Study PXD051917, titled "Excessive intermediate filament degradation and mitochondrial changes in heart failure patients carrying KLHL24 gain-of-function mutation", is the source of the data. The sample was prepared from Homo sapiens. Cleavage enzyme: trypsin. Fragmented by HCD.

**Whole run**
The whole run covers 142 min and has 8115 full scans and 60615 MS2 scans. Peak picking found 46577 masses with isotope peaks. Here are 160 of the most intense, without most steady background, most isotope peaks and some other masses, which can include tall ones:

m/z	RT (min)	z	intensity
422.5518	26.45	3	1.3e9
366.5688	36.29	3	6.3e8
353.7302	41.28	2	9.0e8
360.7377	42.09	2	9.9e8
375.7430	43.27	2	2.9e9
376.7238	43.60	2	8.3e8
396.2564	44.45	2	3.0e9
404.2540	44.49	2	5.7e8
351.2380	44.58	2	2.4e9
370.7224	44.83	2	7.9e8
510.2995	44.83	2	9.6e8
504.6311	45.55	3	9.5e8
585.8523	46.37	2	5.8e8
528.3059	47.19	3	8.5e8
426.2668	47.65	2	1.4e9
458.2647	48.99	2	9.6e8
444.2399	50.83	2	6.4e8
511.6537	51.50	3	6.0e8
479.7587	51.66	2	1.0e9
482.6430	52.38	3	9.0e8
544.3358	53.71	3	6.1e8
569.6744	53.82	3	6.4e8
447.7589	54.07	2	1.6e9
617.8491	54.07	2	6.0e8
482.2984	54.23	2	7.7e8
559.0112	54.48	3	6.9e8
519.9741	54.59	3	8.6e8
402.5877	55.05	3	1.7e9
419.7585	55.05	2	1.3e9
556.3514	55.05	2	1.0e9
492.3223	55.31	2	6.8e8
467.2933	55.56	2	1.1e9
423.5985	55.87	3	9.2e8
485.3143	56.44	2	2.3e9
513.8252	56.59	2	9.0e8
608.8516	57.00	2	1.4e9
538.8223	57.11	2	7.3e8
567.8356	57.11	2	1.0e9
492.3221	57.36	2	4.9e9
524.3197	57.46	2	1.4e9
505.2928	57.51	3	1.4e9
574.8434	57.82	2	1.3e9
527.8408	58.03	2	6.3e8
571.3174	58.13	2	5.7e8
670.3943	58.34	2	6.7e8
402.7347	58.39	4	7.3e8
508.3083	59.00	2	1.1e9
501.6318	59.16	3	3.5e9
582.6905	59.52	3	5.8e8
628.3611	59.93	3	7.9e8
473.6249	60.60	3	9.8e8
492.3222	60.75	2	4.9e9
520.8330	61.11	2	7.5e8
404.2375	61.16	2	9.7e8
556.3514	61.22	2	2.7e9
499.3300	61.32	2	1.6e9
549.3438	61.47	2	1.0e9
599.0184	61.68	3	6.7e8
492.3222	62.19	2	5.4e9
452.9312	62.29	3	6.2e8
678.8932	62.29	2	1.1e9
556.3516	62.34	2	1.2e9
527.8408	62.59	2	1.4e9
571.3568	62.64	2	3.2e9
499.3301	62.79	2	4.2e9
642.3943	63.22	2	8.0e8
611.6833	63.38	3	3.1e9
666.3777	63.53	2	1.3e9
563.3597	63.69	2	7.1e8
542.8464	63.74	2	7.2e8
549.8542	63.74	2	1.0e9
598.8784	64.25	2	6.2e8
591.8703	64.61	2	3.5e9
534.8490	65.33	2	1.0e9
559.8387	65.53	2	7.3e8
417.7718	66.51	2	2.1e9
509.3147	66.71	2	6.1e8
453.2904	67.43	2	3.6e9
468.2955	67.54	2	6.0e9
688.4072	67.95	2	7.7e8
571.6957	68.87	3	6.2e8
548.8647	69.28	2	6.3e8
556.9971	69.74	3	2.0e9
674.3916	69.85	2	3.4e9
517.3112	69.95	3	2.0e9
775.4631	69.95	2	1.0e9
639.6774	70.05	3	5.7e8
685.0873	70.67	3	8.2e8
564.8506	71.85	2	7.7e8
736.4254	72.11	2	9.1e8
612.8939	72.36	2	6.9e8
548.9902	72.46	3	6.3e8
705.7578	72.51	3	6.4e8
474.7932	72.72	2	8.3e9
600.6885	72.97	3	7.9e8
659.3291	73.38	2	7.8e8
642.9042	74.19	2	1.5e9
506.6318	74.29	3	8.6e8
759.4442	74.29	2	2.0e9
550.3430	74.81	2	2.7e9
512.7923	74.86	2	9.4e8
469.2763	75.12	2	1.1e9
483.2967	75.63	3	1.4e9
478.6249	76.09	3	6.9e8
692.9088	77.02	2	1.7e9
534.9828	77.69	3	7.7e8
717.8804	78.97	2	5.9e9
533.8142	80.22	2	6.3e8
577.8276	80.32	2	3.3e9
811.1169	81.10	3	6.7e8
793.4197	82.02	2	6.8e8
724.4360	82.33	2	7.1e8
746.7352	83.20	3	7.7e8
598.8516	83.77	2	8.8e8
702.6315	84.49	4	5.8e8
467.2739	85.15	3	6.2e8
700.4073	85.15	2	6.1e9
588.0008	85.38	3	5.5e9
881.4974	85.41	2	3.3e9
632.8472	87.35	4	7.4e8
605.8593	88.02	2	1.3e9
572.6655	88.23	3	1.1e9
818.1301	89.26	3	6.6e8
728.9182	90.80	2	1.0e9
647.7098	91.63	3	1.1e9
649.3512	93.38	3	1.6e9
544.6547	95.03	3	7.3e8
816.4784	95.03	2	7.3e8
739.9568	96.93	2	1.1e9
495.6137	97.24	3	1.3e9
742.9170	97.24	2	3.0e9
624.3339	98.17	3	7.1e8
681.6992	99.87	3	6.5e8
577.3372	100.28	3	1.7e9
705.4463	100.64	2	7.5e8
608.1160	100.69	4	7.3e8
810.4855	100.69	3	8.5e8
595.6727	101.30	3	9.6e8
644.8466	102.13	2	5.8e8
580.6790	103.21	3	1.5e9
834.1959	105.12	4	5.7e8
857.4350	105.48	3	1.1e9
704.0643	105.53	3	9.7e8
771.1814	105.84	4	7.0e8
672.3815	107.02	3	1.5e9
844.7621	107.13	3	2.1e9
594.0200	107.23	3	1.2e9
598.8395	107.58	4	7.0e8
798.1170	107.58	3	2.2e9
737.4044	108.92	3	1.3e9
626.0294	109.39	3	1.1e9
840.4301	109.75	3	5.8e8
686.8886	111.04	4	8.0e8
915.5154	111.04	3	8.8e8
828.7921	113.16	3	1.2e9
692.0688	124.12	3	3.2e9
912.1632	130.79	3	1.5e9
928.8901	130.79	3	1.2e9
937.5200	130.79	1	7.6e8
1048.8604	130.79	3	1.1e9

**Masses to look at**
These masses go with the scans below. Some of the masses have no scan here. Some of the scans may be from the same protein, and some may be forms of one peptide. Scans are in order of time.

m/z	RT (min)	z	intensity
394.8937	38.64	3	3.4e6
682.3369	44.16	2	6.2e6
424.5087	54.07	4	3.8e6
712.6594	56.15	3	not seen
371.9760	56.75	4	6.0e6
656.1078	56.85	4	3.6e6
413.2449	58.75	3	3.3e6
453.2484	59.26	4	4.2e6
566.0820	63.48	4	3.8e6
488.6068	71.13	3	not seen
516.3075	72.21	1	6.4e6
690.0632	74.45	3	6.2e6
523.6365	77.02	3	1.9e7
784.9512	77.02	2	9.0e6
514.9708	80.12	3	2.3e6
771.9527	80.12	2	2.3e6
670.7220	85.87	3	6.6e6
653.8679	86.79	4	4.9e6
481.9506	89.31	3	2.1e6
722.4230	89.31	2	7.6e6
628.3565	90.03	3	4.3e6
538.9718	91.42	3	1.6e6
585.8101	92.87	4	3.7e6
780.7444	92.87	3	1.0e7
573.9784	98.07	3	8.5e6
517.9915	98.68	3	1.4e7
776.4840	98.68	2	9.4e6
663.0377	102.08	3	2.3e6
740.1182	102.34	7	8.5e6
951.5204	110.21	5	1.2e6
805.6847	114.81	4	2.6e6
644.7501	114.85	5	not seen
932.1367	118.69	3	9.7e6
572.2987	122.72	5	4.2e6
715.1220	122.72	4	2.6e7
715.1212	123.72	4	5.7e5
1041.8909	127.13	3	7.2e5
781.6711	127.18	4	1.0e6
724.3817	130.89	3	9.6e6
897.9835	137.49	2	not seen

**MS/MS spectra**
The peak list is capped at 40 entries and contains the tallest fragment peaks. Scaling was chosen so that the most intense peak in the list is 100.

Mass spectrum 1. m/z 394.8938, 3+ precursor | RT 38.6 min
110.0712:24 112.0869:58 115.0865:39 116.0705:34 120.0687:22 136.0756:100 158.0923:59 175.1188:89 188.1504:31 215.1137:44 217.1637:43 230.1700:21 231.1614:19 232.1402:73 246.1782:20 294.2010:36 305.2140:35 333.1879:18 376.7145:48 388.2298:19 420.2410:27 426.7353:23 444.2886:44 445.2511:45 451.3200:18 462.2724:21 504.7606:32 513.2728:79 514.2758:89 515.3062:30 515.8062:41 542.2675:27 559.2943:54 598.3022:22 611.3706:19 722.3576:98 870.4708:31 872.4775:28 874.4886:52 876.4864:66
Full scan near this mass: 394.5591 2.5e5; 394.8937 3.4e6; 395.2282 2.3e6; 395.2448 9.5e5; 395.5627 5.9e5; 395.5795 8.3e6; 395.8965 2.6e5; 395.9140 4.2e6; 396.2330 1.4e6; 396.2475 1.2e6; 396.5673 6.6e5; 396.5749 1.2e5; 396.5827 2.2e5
Assignments: 112.0869 imm R-17; 136.0756 imm Y; 158.0923 y1-17; 175.1188 y1; 215.1137 y2-17; 231.1614 b1^2; 232.1402 y2; 305.2140 tag ion; 388.2298 y4; 426.7353 b5^2; 445.2511 y5; 542.2675 y6-17; 559.2943 y6; 722.3576 y7
Candidate peptides: {"[TMTpro]-RYNGGVGR": 0.99}
From: Large ribosomal subunit protein uL22 (RPL17, P18621)

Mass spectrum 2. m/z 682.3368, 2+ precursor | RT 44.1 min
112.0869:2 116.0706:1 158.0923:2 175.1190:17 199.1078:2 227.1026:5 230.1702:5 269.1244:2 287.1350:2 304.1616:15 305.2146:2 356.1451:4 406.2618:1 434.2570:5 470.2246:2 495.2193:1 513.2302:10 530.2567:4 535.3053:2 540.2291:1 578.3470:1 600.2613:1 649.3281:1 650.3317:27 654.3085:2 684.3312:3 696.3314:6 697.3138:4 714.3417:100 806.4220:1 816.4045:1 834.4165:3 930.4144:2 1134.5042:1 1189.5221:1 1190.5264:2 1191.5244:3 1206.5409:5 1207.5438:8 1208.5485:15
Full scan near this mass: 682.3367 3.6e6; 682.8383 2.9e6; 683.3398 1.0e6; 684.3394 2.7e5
Assignments: 112.0869 imm R-17; 158.0923 y1-17; 175.1190 y1; 199.1078 internal PE-28; 227.1026 internal PE; 287.1350 y2-17; 304.1616 y2; 305.2146 tag ion; 356.1451 internal PEE; 406.2618 a1; 434.2570 b1; 513.2302 y4-17; 530.2567 y4; 535.3053 b2; 540.2291 internal PSPEE; 600.2613 y5-17; 650.3317 b3; 696.3314 y6-18; 697.3138 y6-17; 714.3417 y6; 806.4220 a5; 816.4045 b5-18; 834.4165 b5; 930.4144 y8
Candidate peptides: {"[TMTpro]-ETDPSPEER": 0.99}
From: Band 4.1-like protein 1 (EPB41L1, Q9H4G0)

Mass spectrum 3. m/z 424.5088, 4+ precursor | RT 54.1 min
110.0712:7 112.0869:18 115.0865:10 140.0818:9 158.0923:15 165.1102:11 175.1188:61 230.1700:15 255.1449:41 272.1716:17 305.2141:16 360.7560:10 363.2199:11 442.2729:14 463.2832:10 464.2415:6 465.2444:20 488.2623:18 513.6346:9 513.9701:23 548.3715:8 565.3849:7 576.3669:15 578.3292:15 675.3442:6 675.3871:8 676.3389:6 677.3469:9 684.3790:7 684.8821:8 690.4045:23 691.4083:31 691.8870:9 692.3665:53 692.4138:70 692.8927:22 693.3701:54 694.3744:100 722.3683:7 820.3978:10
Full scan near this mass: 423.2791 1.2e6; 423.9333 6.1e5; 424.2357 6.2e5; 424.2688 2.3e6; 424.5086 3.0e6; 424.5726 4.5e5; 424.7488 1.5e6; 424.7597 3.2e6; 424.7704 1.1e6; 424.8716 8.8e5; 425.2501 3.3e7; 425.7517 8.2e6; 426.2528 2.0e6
Assignments: 112.0869 imm R-17; 158.0923 y1-17; 175.1188 y1; 305.2141 tag ion; 360.7560 y3^2; 488.2623 b6^2
Candidate peptides: {"[TMTpro]-GREVNDLK[TMTpro]R": 0.90}
From: DNA topoisomerase 2-beta (TOP2B, Q02880)

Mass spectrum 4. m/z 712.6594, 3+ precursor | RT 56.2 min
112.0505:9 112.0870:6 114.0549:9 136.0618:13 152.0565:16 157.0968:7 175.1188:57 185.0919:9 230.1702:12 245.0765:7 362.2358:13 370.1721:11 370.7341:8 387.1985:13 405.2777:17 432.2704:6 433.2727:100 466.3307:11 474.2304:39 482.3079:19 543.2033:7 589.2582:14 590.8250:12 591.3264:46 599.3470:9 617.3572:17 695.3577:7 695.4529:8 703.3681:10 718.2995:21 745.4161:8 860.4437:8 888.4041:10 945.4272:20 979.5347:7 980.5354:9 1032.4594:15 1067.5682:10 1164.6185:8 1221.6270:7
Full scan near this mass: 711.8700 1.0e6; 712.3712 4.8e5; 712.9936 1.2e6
Assignments: 112.0870 imm R-17; 157.0968 internal PS-28; 175.1188 y1; 185.0919 internal PS; 245.0765 internal DE; 362.2358 b1; 370.1721 y3-17; 387.1985 y3; 405.2777 a2; 433.2727 b2; 474.2304 y4; 543.2033 internal PSQDD; 589.2582 y5; 599.3470 b4-18; 617.3572 b4; 718.2995 y6; 745.4161 b5; 860.4437 b6; 888.4041 y8; 945.4272 y9; 1032.4594 y10
Candidate peptides: {"[TMTpro]-GAPSQDDESGGIEDSPDR": 0.99}
From: Band 4.1-like protein 1 (EPB41L1, Q9H4G0)

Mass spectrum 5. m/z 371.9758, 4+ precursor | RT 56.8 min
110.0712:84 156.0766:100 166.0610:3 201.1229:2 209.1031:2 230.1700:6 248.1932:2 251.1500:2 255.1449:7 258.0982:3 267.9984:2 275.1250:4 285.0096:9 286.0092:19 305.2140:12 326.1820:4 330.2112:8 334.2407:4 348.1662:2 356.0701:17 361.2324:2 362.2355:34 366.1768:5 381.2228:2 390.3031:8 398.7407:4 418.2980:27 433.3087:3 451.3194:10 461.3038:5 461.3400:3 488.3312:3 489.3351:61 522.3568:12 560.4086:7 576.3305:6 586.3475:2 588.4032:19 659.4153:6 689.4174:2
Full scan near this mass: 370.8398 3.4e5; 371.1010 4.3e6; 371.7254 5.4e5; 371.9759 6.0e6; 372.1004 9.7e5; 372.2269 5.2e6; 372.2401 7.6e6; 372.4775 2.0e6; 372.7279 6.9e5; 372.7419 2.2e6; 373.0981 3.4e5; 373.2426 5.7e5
Assignments: 110.0712 imm H; 305.2140 tag ion; 330.2112 y3^2; 334.2407 a1; 362.2355 b1; 366.1768 internal DLH; 398.7407 y4^2; 433.3087 a2; 451.3194 y1; 461.3038 b2; 522.3568 y2; 576.3305 b3; 659.4153 y3; 689.4174 b4
Candidate peptides: {"[TMTpro]-GVDLHHAK[TMTpro]": 0.99}
From: Band 4.1-like protein 1 (EPB41L1, Q9H4G0) (or a close relative)

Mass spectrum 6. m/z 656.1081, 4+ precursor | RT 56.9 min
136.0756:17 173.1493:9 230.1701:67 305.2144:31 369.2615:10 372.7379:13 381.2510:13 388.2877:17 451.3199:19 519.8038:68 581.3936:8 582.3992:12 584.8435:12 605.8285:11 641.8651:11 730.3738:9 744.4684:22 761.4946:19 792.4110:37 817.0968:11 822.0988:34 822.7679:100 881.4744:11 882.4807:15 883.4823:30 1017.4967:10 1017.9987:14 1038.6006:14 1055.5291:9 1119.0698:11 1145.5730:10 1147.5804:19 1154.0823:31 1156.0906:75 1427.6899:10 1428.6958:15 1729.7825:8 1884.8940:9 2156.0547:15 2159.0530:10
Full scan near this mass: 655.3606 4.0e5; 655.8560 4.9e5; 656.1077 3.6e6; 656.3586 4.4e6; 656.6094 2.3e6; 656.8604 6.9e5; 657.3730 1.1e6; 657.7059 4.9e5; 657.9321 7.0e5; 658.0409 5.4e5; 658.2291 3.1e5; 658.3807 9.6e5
Assignments: 136.0756 imm Y; 305.2144 tag ion; 369.2615 b1^2; 372.7379 y4-17^2; 381.2510 y4^2; 451.3199 y1; 519.8038 y6^2; 584.8435 b6^2; 605.8285 y8^2; 641.8651 b7^2; 744.4684 y4-17; 761.4946 y4; 792.4110 b10^2; 1038.6006 y6; 1884.8940 y15
Candidate peptides: {"[TMTpro]-K[TMTpro]ASGSENEGDYNPGRK[TMTpro]": 0.90}
From: DNA topoisomerase 2-beta (TOP2B, Q02880)

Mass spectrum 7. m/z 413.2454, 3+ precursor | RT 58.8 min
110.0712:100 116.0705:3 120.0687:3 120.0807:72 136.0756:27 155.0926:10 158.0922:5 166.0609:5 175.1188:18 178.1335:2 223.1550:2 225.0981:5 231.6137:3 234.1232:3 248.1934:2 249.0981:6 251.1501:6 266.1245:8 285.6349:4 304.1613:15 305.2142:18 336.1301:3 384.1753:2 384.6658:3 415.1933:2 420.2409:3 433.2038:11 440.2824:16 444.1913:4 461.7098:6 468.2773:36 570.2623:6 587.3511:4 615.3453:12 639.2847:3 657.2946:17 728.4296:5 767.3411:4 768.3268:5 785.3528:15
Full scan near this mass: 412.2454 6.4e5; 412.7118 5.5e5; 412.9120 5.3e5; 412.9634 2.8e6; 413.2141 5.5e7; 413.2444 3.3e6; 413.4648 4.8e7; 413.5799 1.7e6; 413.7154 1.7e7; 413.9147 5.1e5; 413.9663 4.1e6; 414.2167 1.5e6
Assignments: -
Candidate peptides: unassigned
Part of the spectrum fits: [TMTpro]-YFLHQSHEER (4+), giving 175.1188 y1; 304.1613 y2; 433.2038 y3; 570.2623 y4; 615.3453 b2; 657.2946 y5; 728.4296 b3; 785.3528 y6

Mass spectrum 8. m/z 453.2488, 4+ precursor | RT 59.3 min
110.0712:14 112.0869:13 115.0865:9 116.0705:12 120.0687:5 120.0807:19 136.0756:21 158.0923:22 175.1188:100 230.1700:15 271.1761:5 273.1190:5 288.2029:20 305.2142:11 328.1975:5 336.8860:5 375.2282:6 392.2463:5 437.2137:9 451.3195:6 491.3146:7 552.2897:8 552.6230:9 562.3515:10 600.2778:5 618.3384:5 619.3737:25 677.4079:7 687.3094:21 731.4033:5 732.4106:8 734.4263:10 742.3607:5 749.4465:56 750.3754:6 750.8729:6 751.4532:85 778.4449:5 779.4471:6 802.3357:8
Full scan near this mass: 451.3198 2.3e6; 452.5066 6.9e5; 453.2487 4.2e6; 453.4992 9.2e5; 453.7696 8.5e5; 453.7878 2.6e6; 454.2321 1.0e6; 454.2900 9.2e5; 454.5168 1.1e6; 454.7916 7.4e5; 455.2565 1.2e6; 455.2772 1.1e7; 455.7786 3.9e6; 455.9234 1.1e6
Assignments: 112.0869 imm R-17; 120.0807 imm F; 136.0756 imm Y; 158.0923 y1-17; 175.1188 y1; 273.1190 y2-17; 305.2142 tag ion; 336.8860 b3^3; 375.2282 b4^3; 437.2137 y3; 600.2778 y4; 687.3094 y5; 802.3357 y6
Candidate peptides: {"[TMTpro]-RK[TMTpro]DDSYFDR": 0.99}
From: Nuclear receptor coactivator 5 (NCOA5, Q9HCD5)

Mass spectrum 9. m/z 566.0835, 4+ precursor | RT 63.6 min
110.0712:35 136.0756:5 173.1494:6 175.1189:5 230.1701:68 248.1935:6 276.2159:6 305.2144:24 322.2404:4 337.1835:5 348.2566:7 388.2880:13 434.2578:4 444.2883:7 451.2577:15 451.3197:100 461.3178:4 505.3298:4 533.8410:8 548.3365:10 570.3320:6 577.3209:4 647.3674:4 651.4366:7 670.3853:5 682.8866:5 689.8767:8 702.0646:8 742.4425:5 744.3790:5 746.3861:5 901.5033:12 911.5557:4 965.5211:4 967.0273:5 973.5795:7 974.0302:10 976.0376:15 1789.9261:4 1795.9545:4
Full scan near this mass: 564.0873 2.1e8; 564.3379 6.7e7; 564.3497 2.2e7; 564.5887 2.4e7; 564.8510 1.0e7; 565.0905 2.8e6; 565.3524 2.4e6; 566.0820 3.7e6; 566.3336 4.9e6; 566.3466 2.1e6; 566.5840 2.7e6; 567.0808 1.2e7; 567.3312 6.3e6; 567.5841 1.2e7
Assignments: 136.0756 imm Y; 305.2144 tag ion; 451.2577 b5^2; 451.3197 y1; 461.3178 b1; 670.3853 b3-17; 742.4425 y3; 901.5033 b5
Candidate peptides: {"[TMTpro]-RPEVDGEK[TMTpro]YQK[TMTpro]": 0.90}
From: Small ribosomal subunit protein bS1m (MRPS28, Q9Y2Q9)

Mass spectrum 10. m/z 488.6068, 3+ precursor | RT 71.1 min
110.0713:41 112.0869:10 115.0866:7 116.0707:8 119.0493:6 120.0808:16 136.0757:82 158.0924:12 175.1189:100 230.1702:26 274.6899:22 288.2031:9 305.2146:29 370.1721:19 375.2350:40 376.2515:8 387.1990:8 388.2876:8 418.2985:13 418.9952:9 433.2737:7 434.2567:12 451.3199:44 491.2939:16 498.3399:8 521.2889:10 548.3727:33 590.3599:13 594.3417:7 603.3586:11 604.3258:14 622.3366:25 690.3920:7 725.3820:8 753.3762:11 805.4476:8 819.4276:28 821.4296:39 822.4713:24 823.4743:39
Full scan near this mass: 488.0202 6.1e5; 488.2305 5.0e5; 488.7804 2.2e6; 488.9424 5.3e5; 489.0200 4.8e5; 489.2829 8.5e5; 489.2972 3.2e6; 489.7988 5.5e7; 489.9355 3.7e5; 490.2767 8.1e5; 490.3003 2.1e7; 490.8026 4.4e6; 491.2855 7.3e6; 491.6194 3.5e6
Assignments: 136.0757 imm Y; 274.6899 y2^2; 305.2146 tag ion; 434.2567 b1; 451.3199 y1; 521.2889 b2; 548.3727 y2; 594.3417 a3; 604.3258 b3-18; 622.3366 b3; 725.3820 a4; 753.3762 b4
Candidate peptides: {"[TMTpro]-ESTMYPK[TMTpro]": 0.99}
From: Protein RCC2 (RCC2, Q9P258)

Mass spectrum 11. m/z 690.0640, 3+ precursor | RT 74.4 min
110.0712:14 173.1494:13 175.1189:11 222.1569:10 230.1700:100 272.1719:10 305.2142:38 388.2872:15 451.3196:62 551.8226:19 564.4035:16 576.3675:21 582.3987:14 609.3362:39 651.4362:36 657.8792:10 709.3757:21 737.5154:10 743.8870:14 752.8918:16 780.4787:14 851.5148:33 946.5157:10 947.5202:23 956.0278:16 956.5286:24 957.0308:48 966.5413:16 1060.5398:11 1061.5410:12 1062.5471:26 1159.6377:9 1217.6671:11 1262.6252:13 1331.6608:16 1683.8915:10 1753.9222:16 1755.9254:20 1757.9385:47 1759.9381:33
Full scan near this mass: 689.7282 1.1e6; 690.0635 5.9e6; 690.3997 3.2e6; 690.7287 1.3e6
Assignments: 305.2142 tag ion; 451.3196 y1; 551.8226 b4^2; 564.4035 y2; 609.3362 b5^2; 651.4362 y3; 709.3757 b7^2; 737.5154 b1; 743.8870 b8-18^2; 752.8918 b8^2; 780.4787 y4; 851.5148 y5; 966.5413 y6; 1217.6671 b5; 1331.6608 y9
Candidate peptides: {"[TMTpro]-K[TMTpro]SYDDAESLK[TMTpro]": 0.99}
From: DNA topoisomerase 2-beta (TOP2B, Q02880)

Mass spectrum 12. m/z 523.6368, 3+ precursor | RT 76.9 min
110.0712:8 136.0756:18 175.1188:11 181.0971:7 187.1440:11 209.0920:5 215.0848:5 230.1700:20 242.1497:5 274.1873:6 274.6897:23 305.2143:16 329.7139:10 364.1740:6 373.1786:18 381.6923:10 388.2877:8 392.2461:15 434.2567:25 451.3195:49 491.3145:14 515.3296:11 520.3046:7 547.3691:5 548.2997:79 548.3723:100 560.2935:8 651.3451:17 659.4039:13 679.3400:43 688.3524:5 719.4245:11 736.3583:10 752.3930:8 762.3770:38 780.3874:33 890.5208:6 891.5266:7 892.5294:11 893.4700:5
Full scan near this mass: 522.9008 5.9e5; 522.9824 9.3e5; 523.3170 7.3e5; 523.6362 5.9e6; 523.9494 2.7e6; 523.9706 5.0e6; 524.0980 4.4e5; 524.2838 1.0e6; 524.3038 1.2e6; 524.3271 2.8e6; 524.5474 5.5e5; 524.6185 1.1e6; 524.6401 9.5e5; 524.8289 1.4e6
Assignments: 242.1497 internal LQ; 274.6897 y2^2; 305.2143 tag ion; 434.2567 b1; 451.3195 y1; 520.3046 a2; 548.2997 b2; 548.3723 y2; 651.3451 a3; 659.4039 y3-17; 679.3400 b3; 752.3930 a4; 762.3770 b4-18; 780.3874 b4; 893.4700 b5
Candidate peptides: {"[TMTpro]-ENMTLQPK[TMTpro]": 0.99}
From: DNA topoisomerase 2-beta (TOP2B, Q02880) (or a close relative)

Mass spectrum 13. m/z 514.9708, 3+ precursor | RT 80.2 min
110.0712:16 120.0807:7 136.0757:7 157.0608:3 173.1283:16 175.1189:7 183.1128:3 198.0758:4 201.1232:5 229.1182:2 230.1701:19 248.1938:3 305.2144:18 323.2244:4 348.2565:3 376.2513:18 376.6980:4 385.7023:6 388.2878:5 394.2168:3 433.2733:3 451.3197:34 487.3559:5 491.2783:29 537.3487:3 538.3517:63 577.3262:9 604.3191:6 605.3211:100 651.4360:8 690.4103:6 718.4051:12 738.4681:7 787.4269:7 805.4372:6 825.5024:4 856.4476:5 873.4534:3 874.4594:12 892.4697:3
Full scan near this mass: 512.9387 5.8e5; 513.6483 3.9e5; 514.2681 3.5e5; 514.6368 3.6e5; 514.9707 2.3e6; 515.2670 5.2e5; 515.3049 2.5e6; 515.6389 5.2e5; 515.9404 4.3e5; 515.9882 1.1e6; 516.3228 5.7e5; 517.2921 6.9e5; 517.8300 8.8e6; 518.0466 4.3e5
Assignments: 173.1283 internal LS-28; 183.1128 internal LS-18; 201.1232 internal LS; 305.2144 tag ion; 348.2565 a1; 376.2513 b1; 451.3197 y1; 491.2783 b2; 538.3517 y2; 577.3262 a3; 605.3211 b3; 651.4360 y3; 690.4103 a4; 718.4051 b4; 738.4681 y4; 787.4269 b5-18; 805.4372 b5; 825.5024 y5; 874.4594 b6-18; 892.4697 b6
Candidate peptides: {"[TMTpro]-AN[Deamidated]NLSSLSK[TMTpro]": 0.98}
From: Vesicle-trafficking protein SEC22b (SEC22B, O75396)

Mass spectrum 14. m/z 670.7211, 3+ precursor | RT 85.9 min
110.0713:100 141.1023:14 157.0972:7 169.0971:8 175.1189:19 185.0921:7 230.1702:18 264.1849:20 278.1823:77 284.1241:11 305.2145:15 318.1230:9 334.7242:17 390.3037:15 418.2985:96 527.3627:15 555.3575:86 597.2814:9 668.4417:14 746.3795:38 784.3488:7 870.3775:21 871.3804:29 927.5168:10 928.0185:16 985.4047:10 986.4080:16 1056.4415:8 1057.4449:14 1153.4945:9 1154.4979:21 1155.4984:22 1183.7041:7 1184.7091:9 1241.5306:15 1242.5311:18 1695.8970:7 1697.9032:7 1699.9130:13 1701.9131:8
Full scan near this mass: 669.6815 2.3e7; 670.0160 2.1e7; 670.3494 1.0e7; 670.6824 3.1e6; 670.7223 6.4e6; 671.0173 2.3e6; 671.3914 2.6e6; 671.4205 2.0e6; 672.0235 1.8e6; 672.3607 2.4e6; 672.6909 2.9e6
Assignments: 175.1189 y1; 305.2145 tag ion; 746.3795 y7
Candidate peptides: {"[TMTpro]-ALDK[TMTpro]LDGTEINGR": 0.55}
From: Serine/arginine-rich splicing factor 6 (SRSF6, Q13247), if the peptide is right
Looks chimeric with: [TMTpro]-LHLVSPADSGEYVC[Carbamidomethyl]R (3+), giving 555.3575 b2; 597.2814 y4; 668.4417 b3; 870.3775 y7; 985.4047 y8; 1056.4415 y9; 1153.4945 y10

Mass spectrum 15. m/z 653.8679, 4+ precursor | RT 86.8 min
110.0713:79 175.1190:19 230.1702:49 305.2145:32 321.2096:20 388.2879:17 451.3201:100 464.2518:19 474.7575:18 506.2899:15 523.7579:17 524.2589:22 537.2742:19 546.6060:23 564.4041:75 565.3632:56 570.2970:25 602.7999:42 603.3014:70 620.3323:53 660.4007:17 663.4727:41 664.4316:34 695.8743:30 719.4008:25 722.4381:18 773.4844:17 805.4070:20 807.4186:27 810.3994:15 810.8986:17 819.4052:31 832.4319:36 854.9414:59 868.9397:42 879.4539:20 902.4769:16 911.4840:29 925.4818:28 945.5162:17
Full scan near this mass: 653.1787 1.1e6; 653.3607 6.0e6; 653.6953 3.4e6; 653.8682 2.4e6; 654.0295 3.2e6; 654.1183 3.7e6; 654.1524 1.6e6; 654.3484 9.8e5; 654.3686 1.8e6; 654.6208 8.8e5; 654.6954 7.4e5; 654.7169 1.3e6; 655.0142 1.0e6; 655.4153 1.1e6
Assignments: 305.2145 tag ion; 451.3201 y1; 464.2518 b9^3; 546.6060 b11^3; 565.3632 y2; 664.4316 y3; 695.8743 b9^2; 810.3994 b11-18^2; 810.8986 b11-17^2; 819.4052 b11^2; 868.9397 b12^2; 925.4818 b13^2
Candidate peptides: {"[TMTpro]-RFDAERPVDC[Carbamidomethyl]SVIVVNK[TMTpro]": 0.99}
From: Nuclear receptor coactivator 5 (NCOA5, Q9HCD5)

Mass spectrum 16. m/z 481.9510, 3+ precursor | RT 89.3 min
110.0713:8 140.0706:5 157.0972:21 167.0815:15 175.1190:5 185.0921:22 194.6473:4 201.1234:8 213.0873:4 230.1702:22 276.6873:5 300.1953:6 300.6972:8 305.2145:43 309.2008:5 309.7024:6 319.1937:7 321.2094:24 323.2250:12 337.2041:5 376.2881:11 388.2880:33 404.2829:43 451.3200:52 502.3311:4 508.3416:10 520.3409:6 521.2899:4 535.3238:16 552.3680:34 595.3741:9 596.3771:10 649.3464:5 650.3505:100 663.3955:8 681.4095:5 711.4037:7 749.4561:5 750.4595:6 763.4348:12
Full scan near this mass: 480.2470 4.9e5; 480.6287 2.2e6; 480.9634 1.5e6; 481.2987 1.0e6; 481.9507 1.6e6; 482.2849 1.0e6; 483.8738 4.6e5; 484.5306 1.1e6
Assignments: 276.6873 y2^2; 305.2145 tag ion; 376.2881 a1; 404.2829 b1; 451.3200 y1; 535.3238 b2; 552.3680 y2; 650.3505 b3; 663.3955 y3-18; 681.4095 y3; 763.4348 b4
Candidate peptides: {"[TMTpro]-VMDLETK[TMTpro]": 0.99}
From: NHL repeat-containing protein 2 (NHLRC2, Q8NBF2)

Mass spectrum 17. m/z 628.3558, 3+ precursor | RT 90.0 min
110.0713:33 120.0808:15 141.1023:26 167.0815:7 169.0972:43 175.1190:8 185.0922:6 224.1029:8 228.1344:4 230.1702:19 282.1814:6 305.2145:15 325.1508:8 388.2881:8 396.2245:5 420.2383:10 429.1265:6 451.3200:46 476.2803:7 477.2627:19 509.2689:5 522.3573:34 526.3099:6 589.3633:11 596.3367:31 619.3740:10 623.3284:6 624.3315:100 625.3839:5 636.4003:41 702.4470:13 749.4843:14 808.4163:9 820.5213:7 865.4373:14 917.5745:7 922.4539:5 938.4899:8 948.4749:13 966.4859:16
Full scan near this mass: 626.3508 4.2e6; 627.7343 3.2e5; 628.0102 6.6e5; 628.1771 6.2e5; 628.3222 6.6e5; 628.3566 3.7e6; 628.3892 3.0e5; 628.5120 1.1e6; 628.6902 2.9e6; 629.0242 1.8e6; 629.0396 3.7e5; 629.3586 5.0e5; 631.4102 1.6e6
Assignments: 120.0808 imm F; 141.1023 internal PA-28; 167.0815 internal PS-18; 169.0972 internal PA; 185.0922 internal PS; 228.1344 internal LN; 282.1814 internal PAL; 305.2145 tag ion; 396.2245 internal PALN; 420.2383 b1; 451.3200 y1; 477.2627 b2; 522.3573 y2; 596.3367 a3; 619.3740 y3-17; 624.3315 b3; 636.4003 y3; 749.4843 y4; 808.4163 b5; 820.5213 y5; 865.4373 b6; 917.5745 y6; 938.4899 a7; 948.4749 b7-18; 966.4859 b7
Candidate peptides: {"[TMTpro]-DGFPSGTPALNAK[TMTpro]": 0.99}
From: Serine/threonine-protein kinase PAK 2 (PAK2, Q13177)

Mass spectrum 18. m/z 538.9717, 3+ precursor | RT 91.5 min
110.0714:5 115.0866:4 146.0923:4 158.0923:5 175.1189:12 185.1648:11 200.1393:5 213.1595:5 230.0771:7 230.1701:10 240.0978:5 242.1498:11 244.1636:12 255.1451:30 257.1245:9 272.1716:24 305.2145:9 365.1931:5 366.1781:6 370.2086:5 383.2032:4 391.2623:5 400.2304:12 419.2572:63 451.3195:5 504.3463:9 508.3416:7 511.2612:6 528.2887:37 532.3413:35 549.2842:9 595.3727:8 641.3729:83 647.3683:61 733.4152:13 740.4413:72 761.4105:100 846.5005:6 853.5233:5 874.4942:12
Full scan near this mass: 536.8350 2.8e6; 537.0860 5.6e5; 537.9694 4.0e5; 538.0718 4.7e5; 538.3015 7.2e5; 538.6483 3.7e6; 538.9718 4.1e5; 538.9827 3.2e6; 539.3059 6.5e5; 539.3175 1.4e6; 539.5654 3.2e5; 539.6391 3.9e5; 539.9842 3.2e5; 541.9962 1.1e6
Assignments: 305.2145 tag ion; 451.3195 y1; 508.3416 y2; 549.2842 b2; 595.3727 y3
Candidate peptides: {"[TMTpro]-EDVLAGMSGK[TMTpro]": 0.90}
From: DNA topoisomerase 2-beta (TOP2B, Q02880)
Looks chimeric with: [TMTpro]-NLDNIVLQQPR (3+), giving 175.1189 y1; 272.1716 y2; 400.2304 y3; 528.2887 y4; 532.3413 b2; 641.3729 y5; 647.3683 b3; 740.4413 y6; 761.4105 b4; 853.5233 y7; 874.4942 b5

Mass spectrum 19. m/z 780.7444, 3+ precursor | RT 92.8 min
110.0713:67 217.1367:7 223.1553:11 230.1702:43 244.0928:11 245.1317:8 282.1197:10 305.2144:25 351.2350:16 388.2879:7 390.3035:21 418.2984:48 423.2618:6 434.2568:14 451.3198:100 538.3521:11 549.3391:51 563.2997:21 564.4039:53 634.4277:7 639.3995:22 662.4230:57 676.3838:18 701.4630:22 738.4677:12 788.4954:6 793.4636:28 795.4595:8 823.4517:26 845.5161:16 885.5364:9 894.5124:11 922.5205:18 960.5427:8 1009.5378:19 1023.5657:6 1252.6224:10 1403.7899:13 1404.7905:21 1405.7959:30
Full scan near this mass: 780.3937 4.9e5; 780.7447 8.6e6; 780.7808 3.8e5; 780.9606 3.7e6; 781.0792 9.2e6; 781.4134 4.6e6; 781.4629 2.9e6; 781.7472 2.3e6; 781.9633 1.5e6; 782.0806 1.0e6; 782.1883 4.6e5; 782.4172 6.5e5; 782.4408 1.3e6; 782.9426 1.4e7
Assignments: 110.0713 imm H; 217.1367 internal MI-28; 244.0928 internal DQ; 245.1317 internal MI; 282.1197 internal GSH; 305.2144 tag ion; 351.2350 y3^2; 390.3035 a1; 418.2984 b1; 423.2618 y5^2; 451.3198 y1; 549.3391 b2; 564.4039 y2; 634.4277 a3; 662.4230 b3; 701.4630 y3; 788.4954 y4; 793.4636 b4; 845.5161 y5; 894.5124 b5; 960.5427 y6; 1009.5378 b6; 1252.6224 b8
Candidate peptides: {"[TMTpro]-IMIMTDQDQDGSHIK[TMTpro]": 0.99}
From: DNA topoisomerase 2-beta (TOP2B, Q02880) (or a close relative)

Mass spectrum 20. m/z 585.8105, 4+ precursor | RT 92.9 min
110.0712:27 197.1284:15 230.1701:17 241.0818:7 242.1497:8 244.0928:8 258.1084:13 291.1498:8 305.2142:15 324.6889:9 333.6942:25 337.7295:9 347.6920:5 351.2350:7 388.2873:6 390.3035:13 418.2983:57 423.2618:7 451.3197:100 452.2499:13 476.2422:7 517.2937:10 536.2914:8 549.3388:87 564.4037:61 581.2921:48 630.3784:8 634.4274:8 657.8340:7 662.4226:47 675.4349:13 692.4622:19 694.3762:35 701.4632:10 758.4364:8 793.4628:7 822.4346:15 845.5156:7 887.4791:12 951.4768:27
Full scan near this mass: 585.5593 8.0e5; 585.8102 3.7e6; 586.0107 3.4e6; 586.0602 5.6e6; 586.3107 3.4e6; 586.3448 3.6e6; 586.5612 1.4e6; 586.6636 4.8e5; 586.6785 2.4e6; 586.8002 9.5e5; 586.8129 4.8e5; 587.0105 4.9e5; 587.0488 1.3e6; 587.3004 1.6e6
The same neutral mass as scan 19, at another charge and at about the same time. The peaks in common include scan 19's b3, b4, y1, y2, y3, y3^2, y5 and y5^2.
Assignments: 110.0712 imm H; 244.0928 internal DQ; 305.2142 tag ion; 351.2350 y3^2; 390.3035 a1; 418.2983 b1; 423.2618 y5^2; 451.3197 y1; 536.2914 y7-17^2; 549.3388 b2; 564.4037 y2; 634.4274 a3; 657.8340 y9-17^2; 662.4226 b3; 701.4632 y3; 793.4628 b4; 845.5156 y5
Candidate peptides: {"[TMTpro]-IMIMTDQDQDGSHIK[TMTpro]": 0.99}
From: DNA topoisomerase 2-beta (TOP2B, Q02880) (or a close relative)
Looks chimeric with: [TMTpro]-M[Oxidation]ELQEIQLK[TMTpro] (3+), giving 581.2921 b2; 692.4622 y3; 694.3762 b3; 822.4346 b4; 951.4768 b5

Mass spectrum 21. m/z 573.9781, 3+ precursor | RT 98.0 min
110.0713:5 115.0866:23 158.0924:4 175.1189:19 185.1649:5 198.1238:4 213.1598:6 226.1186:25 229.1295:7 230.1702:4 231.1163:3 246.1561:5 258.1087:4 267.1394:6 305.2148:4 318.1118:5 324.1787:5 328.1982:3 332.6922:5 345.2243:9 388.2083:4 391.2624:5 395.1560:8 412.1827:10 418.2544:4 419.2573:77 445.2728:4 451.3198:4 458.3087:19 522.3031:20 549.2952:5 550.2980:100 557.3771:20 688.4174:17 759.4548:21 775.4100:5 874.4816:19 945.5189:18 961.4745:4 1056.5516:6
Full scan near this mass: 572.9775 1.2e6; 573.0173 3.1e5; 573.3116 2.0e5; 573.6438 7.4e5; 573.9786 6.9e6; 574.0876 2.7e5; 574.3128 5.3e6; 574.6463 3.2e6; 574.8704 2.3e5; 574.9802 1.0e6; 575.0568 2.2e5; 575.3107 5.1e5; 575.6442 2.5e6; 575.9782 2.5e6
Assignments: 158.0924 y1-17; 175.1189 y1; 185.1649 internal VL-28; 198.1238 internal PQ-28; 213.1598 internal VL; 226.1186 internal PQ; 229.1295 y2-17; 231.1163 internal MV; 246.1561 y2; 258.1087 internal ADA; 305.2148 tag ion; 318.1118 internal DAM; 328.1982 y3-17; 345.2243 y3; 391.2624 a1; 412.1827 internal PQAD; 419.2573 b1; 458.3087 y4; 522.3031 a2; 550.2980 b2; 557.3771 y5; 688.4174 y6; 759.4548 y7; 775.4100 b4; 874.4816 y8; 945.5189 y9; 961.4745 b6; 1056.5516 y10-17
Candidate peptides: {"[TMTpro]-NMPQADAMVLVAR": 0.99}
From: Nuclear receptor coactivator 5 (NCOA5, Q9HCD5)

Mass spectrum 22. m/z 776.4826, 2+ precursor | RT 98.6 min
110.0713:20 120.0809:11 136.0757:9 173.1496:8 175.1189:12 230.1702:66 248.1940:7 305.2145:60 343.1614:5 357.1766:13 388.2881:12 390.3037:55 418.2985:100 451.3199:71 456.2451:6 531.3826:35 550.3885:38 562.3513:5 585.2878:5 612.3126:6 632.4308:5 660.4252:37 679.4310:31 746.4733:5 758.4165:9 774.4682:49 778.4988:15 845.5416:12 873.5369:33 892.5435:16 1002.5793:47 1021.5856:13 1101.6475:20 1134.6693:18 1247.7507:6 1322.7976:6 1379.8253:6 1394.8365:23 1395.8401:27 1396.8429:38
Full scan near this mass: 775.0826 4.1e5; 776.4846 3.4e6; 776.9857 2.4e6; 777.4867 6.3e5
Assignments: 305.2145 tag ion; 343.1614 internal ENV; 357.1766 internal LEN; 390.3037 a1; 418.2985 b1; 451.3199 y1; 456.2451 internal LENV; 531.3826 b2; 550.3885 y2; 632.4308 a3; 660.4252 b3; 679.4310 y3; 746.4733 a4; 774.4682 b4; 778.4988 y4; 845.5416 a5; 873.5369 b5; 892.5435 y5; 1002.5793 b6; 1021.5856 y6; 1101.6475 b7; 1134.6693 y7
Candidate peptides: {"[TMTpro]-ILENVEVK[TMTpro]": 0.99}
From: Peptidyl-prolyl cis-trans isomerase D (PPID, Q08752)

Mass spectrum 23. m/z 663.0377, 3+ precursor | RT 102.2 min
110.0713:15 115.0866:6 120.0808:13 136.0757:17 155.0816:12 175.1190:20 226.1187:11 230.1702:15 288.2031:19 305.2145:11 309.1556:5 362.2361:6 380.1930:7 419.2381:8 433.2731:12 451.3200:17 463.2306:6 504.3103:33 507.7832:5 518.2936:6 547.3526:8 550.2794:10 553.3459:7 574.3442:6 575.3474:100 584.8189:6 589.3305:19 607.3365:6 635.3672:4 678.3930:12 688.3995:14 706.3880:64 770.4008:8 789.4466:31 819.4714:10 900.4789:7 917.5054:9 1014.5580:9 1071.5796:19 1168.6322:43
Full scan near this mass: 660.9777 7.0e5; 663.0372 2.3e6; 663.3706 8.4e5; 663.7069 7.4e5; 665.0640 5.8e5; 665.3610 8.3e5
Assignments: 155.0816 internal PG; 175.1190 y1; 226.1187 internal PQ; 288.2031 y2; 305.2145 tag ion; 362.2361 b1; 380.1930 internal PGPQ; 433.2731 b2; 504.3103 b3; 507.7832 y9^2; 518.2936 y4; 547.3526 a4; 575.3474 b4; 584.8189 y11^2; 589.3305 y5; 678.3930 a5; 688.3995 y6; 706.3880 b5; 789.4466 y7; 819.4714 b6; 900.4789 y8-17; 917.5054 y8; 1014.5580 y9; 1071.5796 y10; 1168.6322 y11
Candidate peptides: {"[TMTpro]-GAAAMIPGPQTVATEIR": 0.99}
From: Band 4.1-like protein 1 (EPB41L1, Q9H4G0)

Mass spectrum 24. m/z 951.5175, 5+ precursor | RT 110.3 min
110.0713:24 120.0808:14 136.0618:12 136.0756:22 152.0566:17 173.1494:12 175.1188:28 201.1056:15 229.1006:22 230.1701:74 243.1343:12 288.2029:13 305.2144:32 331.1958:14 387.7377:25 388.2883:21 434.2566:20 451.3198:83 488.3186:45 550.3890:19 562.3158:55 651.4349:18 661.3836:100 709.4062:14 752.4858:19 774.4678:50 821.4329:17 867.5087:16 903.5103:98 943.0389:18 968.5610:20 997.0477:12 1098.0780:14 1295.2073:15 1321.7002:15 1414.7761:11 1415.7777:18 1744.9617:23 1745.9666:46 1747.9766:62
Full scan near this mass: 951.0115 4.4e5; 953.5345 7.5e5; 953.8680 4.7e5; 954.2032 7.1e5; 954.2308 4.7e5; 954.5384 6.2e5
Assignments: 110.0713 imm H; 136.0756 imm Y; 201.1056 internal PM-28; 229.1006 internal PM; 243.1343 internal LE; 305.2144 tag ion; 434.2566 b1; 451.3198 y1; 550.3890 y2; 562.3158 b2; 651.4349 y3; 661.3836 b3; 752.4858 y4; 774.4678 b4; 867.5087 y5; 903.5103 b5; 968.5610 y6; 997.0477 y11^2; 1098.0780 y13^2; 1295.2073 y17^2
Candidate peptides: {"[TMTpro]-EQVLEPMLNGTDK[TMTpro]TPALISDYK[TMTpro]EYHTDTTVK[TMTpro]": 0.99}
From: DNA topoisomerase 2-beta (TOP2B, Q02880)

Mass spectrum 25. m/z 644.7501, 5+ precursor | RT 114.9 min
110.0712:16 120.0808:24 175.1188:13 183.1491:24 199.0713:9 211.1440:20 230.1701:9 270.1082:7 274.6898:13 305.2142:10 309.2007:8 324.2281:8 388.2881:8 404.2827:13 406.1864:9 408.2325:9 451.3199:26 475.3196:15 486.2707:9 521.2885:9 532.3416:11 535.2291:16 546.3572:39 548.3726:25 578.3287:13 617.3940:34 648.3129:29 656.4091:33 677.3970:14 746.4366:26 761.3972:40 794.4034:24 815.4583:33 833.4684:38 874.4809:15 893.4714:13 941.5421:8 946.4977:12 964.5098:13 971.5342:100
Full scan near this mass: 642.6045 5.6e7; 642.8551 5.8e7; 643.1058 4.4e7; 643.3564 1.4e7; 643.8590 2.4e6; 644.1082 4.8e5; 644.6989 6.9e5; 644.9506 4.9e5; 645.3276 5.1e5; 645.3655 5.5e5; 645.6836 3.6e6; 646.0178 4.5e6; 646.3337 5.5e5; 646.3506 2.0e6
Assignments: 120.0808 imm F; 274.6898 y2^2; 305.2142 tag ion; 451.3199 y1; 548.3726 y2; 578.3287 b2; 677.3970 b3
Candidate peptides: {"[TMTpro]-LC[Carbamidomethyl]VIAEC[Carbamidomethyl]GELK[TMTpro]EGDDGGIFPK[TMTpro]": 0.90}
From: Peptidyl-prolyl cis-trans isomerase D (PPID, Q08752)

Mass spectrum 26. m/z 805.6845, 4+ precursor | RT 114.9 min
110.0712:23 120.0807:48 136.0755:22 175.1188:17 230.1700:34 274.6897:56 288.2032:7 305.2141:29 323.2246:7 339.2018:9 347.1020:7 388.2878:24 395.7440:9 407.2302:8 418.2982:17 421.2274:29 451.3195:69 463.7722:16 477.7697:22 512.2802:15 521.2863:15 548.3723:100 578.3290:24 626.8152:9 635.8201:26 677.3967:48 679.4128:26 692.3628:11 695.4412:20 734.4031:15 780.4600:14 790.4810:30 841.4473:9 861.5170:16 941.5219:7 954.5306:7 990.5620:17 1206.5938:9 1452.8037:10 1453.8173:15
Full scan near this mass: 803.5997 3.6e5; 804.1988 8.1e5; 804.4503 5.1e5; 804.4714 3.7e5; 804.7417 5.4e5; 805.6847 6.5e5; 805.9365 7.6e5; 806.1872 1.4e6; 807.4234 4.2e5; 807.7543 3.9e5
The same neutral mass as scan 25, at another charge and at about the same time. Recurring here: that scan's b2, b3, y1, y2 and y2^2.
Assignments: 120.0807 imm F; 274.6897 y2^2; 305.2141 tag ion; 347.1020 internal EC[Carbamidomethyl]G; 418.2982 b1; 451.3195 y1; 548.3723 y2; 578.3290 b2; 677.3967 b3; 695.4412 y3; 734.4031 internal K[TMTpro]EGD; 790.4810 b4; 861.5170 b5; 941.5219 b11^2; 990.5620 b6; 1206.5938 b17^2
Candidate peptides: {"[TMTpro]-LC[Carbamidomethyl]VIAEC[Carbamidomethyl]GELK[TMTpro]EGDDGGIFPK[TMTpro]": 0.99}
From: Peptidyl-prolyl cis-trans isomerase D (PPID, Q08752)

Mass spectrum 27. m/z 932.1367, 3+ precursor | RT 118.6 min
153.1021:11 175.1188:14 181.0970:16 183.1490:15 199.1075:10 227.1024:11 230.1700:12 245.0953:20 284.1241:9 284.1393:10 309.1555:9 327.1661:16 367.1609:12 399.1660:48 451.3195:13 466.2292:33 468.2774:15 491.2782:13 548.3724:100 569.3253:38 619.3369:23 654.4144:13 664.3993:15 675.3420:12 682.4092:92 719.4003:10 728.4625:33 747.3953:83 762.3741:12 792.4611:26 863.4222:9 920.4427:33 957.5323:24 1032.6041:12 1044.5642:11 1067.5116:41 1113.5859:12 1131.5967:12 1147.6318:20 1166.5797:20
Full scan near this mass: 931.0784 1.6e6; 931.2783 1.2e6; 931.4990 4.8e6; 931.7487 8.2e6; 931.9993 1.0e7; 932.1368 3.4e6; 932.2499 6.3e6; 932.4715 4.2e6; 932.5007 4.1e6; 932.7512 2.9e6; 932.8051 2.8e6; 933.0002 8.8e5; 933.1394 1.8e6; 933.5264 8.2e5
Assignments: 175.1188 y1; 399.1660 internal PWD; 491.2782 b2; 619.3369 b3; 675.3420 y6; 719.4003 a4; 747.3953 b4; 762.3741 y7; 863.4222 y8; 920.4427 y9; 957.5323 b6; 1044.5642 b7; 1067.5116 y10; 1113.5859 b8-18; 1131.5967 b8; 1166.5797 y11
Candidate peptides: {"[TMTpro]-GEQQPISSPWDVVFGTSGSEVQR": 0.99}
From: NHL repeat-containing protein 2 (NHLRC2, Q8NBF2)
Looks chimeric with: [TMTpro]-YTLPPGVDPTQVSSSLSPEGTLTVEAPM[Oxidation]PK[TMTpro] (4+), giving 451.3195 y1; 548.3724 y2; 569.3253 b2; 682.4092 b3; 792.4611 y4; 1032.6041 b7; 1147.6318 b8

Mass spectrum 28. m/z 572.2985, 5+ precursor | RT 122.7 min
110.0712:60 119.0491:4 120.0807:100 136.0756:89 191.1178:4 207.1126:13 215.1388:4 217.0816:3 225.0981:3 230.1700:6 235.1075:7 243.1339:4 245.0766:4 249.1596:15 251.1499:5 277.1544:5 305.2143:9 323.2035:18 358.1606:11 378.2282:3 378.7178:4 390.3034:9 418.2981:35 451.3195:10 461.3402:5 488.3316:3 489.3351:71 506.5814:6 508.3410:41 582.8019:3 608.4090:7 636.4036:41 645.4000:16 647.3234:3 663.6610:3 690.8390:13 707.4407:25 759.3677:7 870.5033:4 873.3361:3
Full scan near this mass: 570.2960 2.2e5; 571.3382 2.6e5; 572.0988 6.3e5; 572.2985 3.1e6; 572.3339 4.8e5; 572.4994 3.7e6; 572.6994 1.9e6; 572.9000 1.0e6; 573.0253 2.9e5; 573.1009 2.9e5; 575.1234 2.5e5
Assignments: 110.0712 imm H; 120.0807 imm F; 136.0756 imm Y; 207.1126 internal AY-28; 215.1388 internal LE-28; 217.0816 internal SE; 225.0981 internal HS; 235.1075 internal AY; 243.1339 internal LE; 245.0766 internal ED; 249.1596 internal YL-28; 251.1499 internal LH; 277.1544 internal YL; 305.2143 tag ion; 323.2035 y3^2; 358.1606 internal LED; 378.7178 y4-17^2; 390.3034 a1; 418.2981 b1; 451.3195 y1; 461.3402 a2; 489.3351 b2; 506.5814 y10^3; 508.3410 y2; 582.8019 y7^2; 608.4090 a3; 636.4036 b3; 645.4000 y3; 647.3234 y8^2; 690.8390 y9^2; 707.4407 b4; 759.3677 y10^2; 870.5033 b5
Candidate peptides: {"[TMTpro]-LAFAYLEDLHSEFDEQHGK[TMTpro]": 0.99}
From: Vesicle-trafficking protein SEC22b (SEC22B, O75396)

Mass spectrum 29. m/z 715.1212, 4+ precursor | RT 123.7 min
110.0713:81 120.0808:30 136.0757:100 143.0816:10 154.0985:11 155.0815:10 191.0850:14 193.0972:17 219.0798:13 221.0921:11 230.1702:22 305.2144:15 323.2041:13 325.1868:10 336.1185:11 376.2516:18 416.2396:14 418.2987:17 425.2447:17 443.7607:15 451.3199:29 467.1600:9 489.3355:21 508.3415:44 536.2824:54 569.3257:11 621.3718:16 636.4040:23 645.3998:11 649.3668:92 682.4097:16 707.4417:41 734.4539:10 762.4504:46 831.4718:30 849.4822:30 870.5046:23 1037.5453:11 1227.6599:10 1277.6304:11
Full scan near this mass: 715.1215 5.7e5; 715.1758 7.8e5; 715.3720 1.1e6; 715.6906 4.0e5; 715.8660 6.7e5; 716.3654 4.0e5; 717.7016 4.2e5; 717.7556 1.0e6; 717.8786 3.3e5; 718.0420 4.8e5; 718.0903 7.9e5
The same neutral mass as scan 28, in a different charge state. Recurring here: scan 28's b2, b3, b4, b5, y1, y2, y3 and y3^2.
Assignments: 110.0713 imm H; 120.0808 imm F; 136.0757 imm Y; 305.2144 tag ion; 323.2041 y3^2; 418.2987 b1; 451.3199 y1; 489.3355 b2; 508.3415 y2; 636.4040 b3; 645.3998 y3; 707.4417 b4; 870.5046 b5; 1227.6599 b8
Candidate peptides: {"[TMTpro]-LAFAYLEDLHSEFDEQHGK[TMTpro]": 0.99}
From: Vesicle-trafficking protein SEC22b (SEC22B, O75396)

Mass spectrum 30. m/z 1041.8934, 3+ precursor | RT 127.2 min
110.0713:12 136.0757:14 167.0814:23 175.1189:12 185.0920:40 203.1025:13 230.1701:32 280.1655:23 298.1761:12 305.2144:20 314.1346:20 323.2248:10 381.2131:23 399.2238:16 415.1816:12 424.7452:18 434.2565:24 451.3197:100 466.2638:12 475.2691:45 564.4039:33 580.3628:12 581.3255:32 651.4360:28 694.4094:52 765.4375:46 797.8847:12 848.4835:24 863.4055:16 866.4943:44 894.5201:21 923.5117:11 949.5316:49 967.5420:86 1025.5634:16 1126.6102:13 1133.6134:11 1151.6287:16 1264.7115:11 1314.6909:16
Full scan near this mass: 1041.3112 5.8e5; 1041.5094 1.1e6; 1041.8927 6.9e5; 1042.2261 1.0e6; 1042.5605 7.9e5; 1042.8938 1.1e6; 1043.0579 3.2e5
Assignments: 167.0814 internal PS-18; 185.0920 internal PS; 203.1025 internal TT; 280.1655 internal PSI-18; 298.1761 internal PSI; 305.2144 tag ion; 399.2238 internal TPSI; 434.2565 b1; 451.3197 y1; 564.4039 y2; 581.3255 b2; 651.4360 y3; 694.4094 b3; 848.4835 b5-18; 866.4943 b5; 894.5201 y5; 949.5316 b6-18; 967.5420 b6; 1025.5634 y6; 1126.6102 y7; 1133.6134 b8-18; 1151.6287 b8; 1264.7115 b9; 1314.6909 y9
Candidate peptides: {"[TMTpro]-EFIATTPSITTETISTTMENSLK[TMTpro]": 0.99}
From: Band 4.1-like protein 1 (EPB41L1, Q9H4G0)

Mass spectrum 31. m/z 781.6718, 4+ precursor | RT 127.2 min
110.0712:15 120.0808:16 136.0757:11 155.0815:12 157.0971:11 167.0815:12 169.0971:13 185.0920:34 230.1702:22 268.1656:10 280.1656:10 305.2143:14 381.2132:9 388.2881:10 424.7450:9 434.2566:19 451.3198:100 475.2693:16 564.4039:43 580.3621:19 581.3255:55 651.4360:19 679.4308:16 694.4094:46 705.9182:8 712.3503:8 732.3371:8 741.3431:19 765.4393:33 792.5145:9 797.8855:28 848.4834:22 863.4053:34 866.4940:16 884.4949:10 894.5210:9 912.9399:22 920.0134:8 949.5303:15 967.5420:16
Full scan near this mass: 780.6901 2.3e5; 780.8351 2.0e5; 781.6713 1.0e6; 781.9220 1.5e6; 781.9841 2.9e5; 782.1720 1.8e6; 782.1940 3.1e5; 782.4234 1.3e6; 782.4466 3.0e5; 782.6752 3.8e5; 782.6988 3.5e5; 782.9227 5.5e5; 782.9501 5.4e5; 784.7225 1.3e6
The same neutral mass as scan 30, at another charge and at about the same time. Recurring here: that scan's b2, b3, b5, b6, y1, y2, y3 and y5.
Assignments: 120.0808 imm F; 157.0971 internal PS-28; 167.0815 internal PS-18; 185.0920 internal PS; 305.2143 tag ion; 434.2566 b1; 451.3198 y1; 564.4039 y2; 581.3255 b2; 651.4360 y3; 694.4094 b3; 765.4393 b4; 848.4834 b5-18; 866.4940 b5; 894.5210 y5; 949.5303 b6-18; 967.5420 b6
Candidate peptides: {"[TMTpro]-EFIATTPSITTETISTTMENSLK[TMTpro]": 0.90}
From: Band 4.1-like protein 1 (EPB41L1, Q9H4G0)

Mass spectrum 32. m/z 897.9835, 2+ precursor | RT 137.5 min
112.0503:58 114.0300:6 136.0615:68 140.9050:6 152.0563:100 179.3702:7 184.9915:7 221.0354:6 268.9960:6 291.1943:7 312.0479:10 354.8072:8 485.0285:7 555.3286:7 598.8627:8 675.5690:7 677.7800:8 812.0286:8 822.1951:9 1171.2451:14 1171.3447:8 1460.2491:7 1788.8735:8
Assignments: -
Candidate peptides: unassigned

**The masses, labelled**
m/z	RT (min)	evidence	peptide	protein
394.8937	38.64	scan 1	[TMTpro]-RYNGGVGR	RPL17
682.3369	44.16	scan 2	[TMTpro]-ETDPSPEER	EPB41L1
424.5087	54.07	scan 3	[TMTpro]-GREVNDLK[TMTpro]R	TOP2B
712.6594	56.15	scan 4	[TMTpro]-GAPSQDDESGGIEDSPDR	EPB41L1
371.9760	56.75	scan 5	[TMTpro]-GVDLHHAK[TMTpro]	EPB41L1 (or a close relative)
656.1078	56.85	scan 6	[TMTpro]-K[TMTpro]ASGSENEGDYNPGRK[TMTpro]	TOP2B
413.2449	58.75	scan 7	no label	-
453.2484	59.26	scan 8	[TMTpro]-RK[TMTpro]DDSYFDR	NCOA5
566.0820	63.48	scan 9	[TMTpro]-RPEVDGEK[TMTpro]YQK[TMTpro]	MRPS28
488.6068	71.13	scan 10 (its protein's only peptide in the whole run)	[TMTpro]-ESTMYPK[TMTpro]	RCC2 (rests on one peptide)
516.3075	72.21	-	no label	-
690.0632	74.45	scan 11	[TMTpro]-K[TMTpro]SYDDAESLK[TMTpro]	TOP2B
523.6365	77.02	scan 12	[TMTpro]-ENMTLQPK[TMTpro]	TOP2B (or a close relative)
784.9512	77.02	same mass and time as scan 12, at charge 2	[TMTpro]-ENMTLQPK[TMTpro]	TOP2B (or a close relative)
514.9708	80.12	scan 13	[TMTpro]-AN[Deamidated]NLSSLSK[TMTpro]	SEC22B
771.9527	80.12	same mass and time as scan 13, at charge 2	[TMTpro]-AN[Deamidated]NLSSLSK[TMTpro]	SEC22B
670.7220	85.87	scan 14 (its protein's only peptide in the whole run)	[TMTpro]-ALDK[TMTpro]LDGTEINGR (uncertain)	SRSF6, if the peptide is right (rests on one peptide)
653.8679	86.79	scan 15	[TMTpro]-RFDAERPVDC[Carbamidomethyl]SVIVVNK[TMTpro]	NCOA5
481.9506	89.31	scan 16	[TMTpro]-VMDLETK[TMTpro]	NHLRC2
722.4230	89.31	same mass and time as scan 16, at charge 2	[TMTpro]-VMDLETK[TMTpro]	NHLRC2
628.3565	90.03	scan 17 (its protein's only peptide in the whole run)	[TMTpro]-DGFPSGTPALNAK[TMTpro]	PAK2 (rests on one peptide)
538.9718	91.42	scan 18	[TMTpro]-EDVLAGMSGK[TMTpro]	TOP2B
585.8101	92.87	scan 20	[TMTpro]-IMIMTDQDQDGSHIK[TMTpro]	TOP2B (or a close relative)
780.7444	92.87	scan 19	[TMTpro]-IMIMTDQDQDGSHIK[TMTpro]	TOP2B (or a close relative)
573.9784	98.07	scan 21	[TMTpro]-NMPQADAMVLVAR	NCOA5
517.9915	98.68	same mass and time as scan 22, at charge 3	[TMTpro]-ILENVEVK[TMTpro]	PPID
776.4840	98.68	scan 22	[TMTpro]-ILENVEVK[TMTpro]	PPID
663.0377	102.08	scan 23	[TMTpro]-GAAAMIPGPQTVATEIR	EPB41L1
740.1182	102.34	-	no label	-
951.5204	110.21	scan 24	[TMTpro]-EQVLEPMLNGTDK[TMTpro]TPALISDYK[TMTpro]EYHTDTTVK[TMTpro]	TOP2B
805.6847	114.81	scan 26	[TMTpro]-LC[Carbamidomethyl]VIAEC[Carbamidomethyl]GELK[TMTpro]EGDDGGIFPK[TMTpro]	PPID
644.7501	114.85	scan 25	[TMTpro]-LC[Carbamidomethyl]VIAEC[Carbamidomethyl]GELK[TMTpro]EGDDGGIFPK[TMTpro]	PPID
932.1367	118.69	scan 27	[TMTpro]-GEQQPISSPWDVVFGTSGSEVQR	NHLRC2
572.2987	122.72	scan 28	[TMTpro]-LAFAYLEDLHSEFDEQHGK[TMTpro]	SEC22B
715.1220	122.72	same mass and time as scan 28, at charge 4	[TMTpro]-LAFAYLEDLHSEFDEQHGK[TMTpro]	SEC22B
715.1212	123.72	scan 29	[TMTpro]-LAFAYLEDLHSEFDEQHGK[TMTpro]	SEC22B
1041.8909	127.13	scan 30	[TMTpro]-EFIATTPSITTETISTTMENSLK[TMTpro]	EPB41L1
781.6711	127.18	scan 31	[TMTpro]-EFIATTPSITTETISTTMENSLK[TMTpro]	EPB41L1
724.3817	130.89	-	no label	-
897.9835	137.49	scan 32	no label	-

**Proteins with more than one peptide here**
- Scans 2, 4, 5, 23, 30 and 31: 5 peptides of Band 4.1-like protein 1 (EPB41L1, Q9H4G0). These scans cover residues 284-291, 664-681, 739-761, 765-781 and 866-874 of its 881 residues. 1 of the peptides could also come from a close relative.
- Scans 3, 6, 11, 12, 18, 19, 20 and 24: 7 peptides of DNA topoisomerase 2-beta (TOP2B, Q02880). These scans cover residues 400-407, 541-550, 557-571, 958-988, 1170-1178, 1205-1214 and 1548-1563 of its 1626 residues. 2 of the peptides could also come from a close relative.
- Scans 8, 15 and 21: 3 peptides of Nuclear receptor coactivator 5 (NCOA5, Q9HCD5). These scans cover residues 139-147, 191-207 and 280-292 of its 579 residues.
- Scans 13, 28 and 29: 2 peptides of Vesicle-trafficking protein SEC22b (SEC22B, O75396). These scans cover residues 83-101 and 170-178 of its 215 residues.
- Scans 16 and 27: 2 peptides of NHL repeat-containing protein 2 (NHLRC2, Q8NBF2). These scans cover residues 330-352 and 558-564 of its 726 residues.
- Scans 22, 25 and 26: 2 peptides of Peptidyl-prolyl cis-trans isomerase D (PPID, Q08752). These scans cover residues 161-168 and 175-195 of its 370 residues.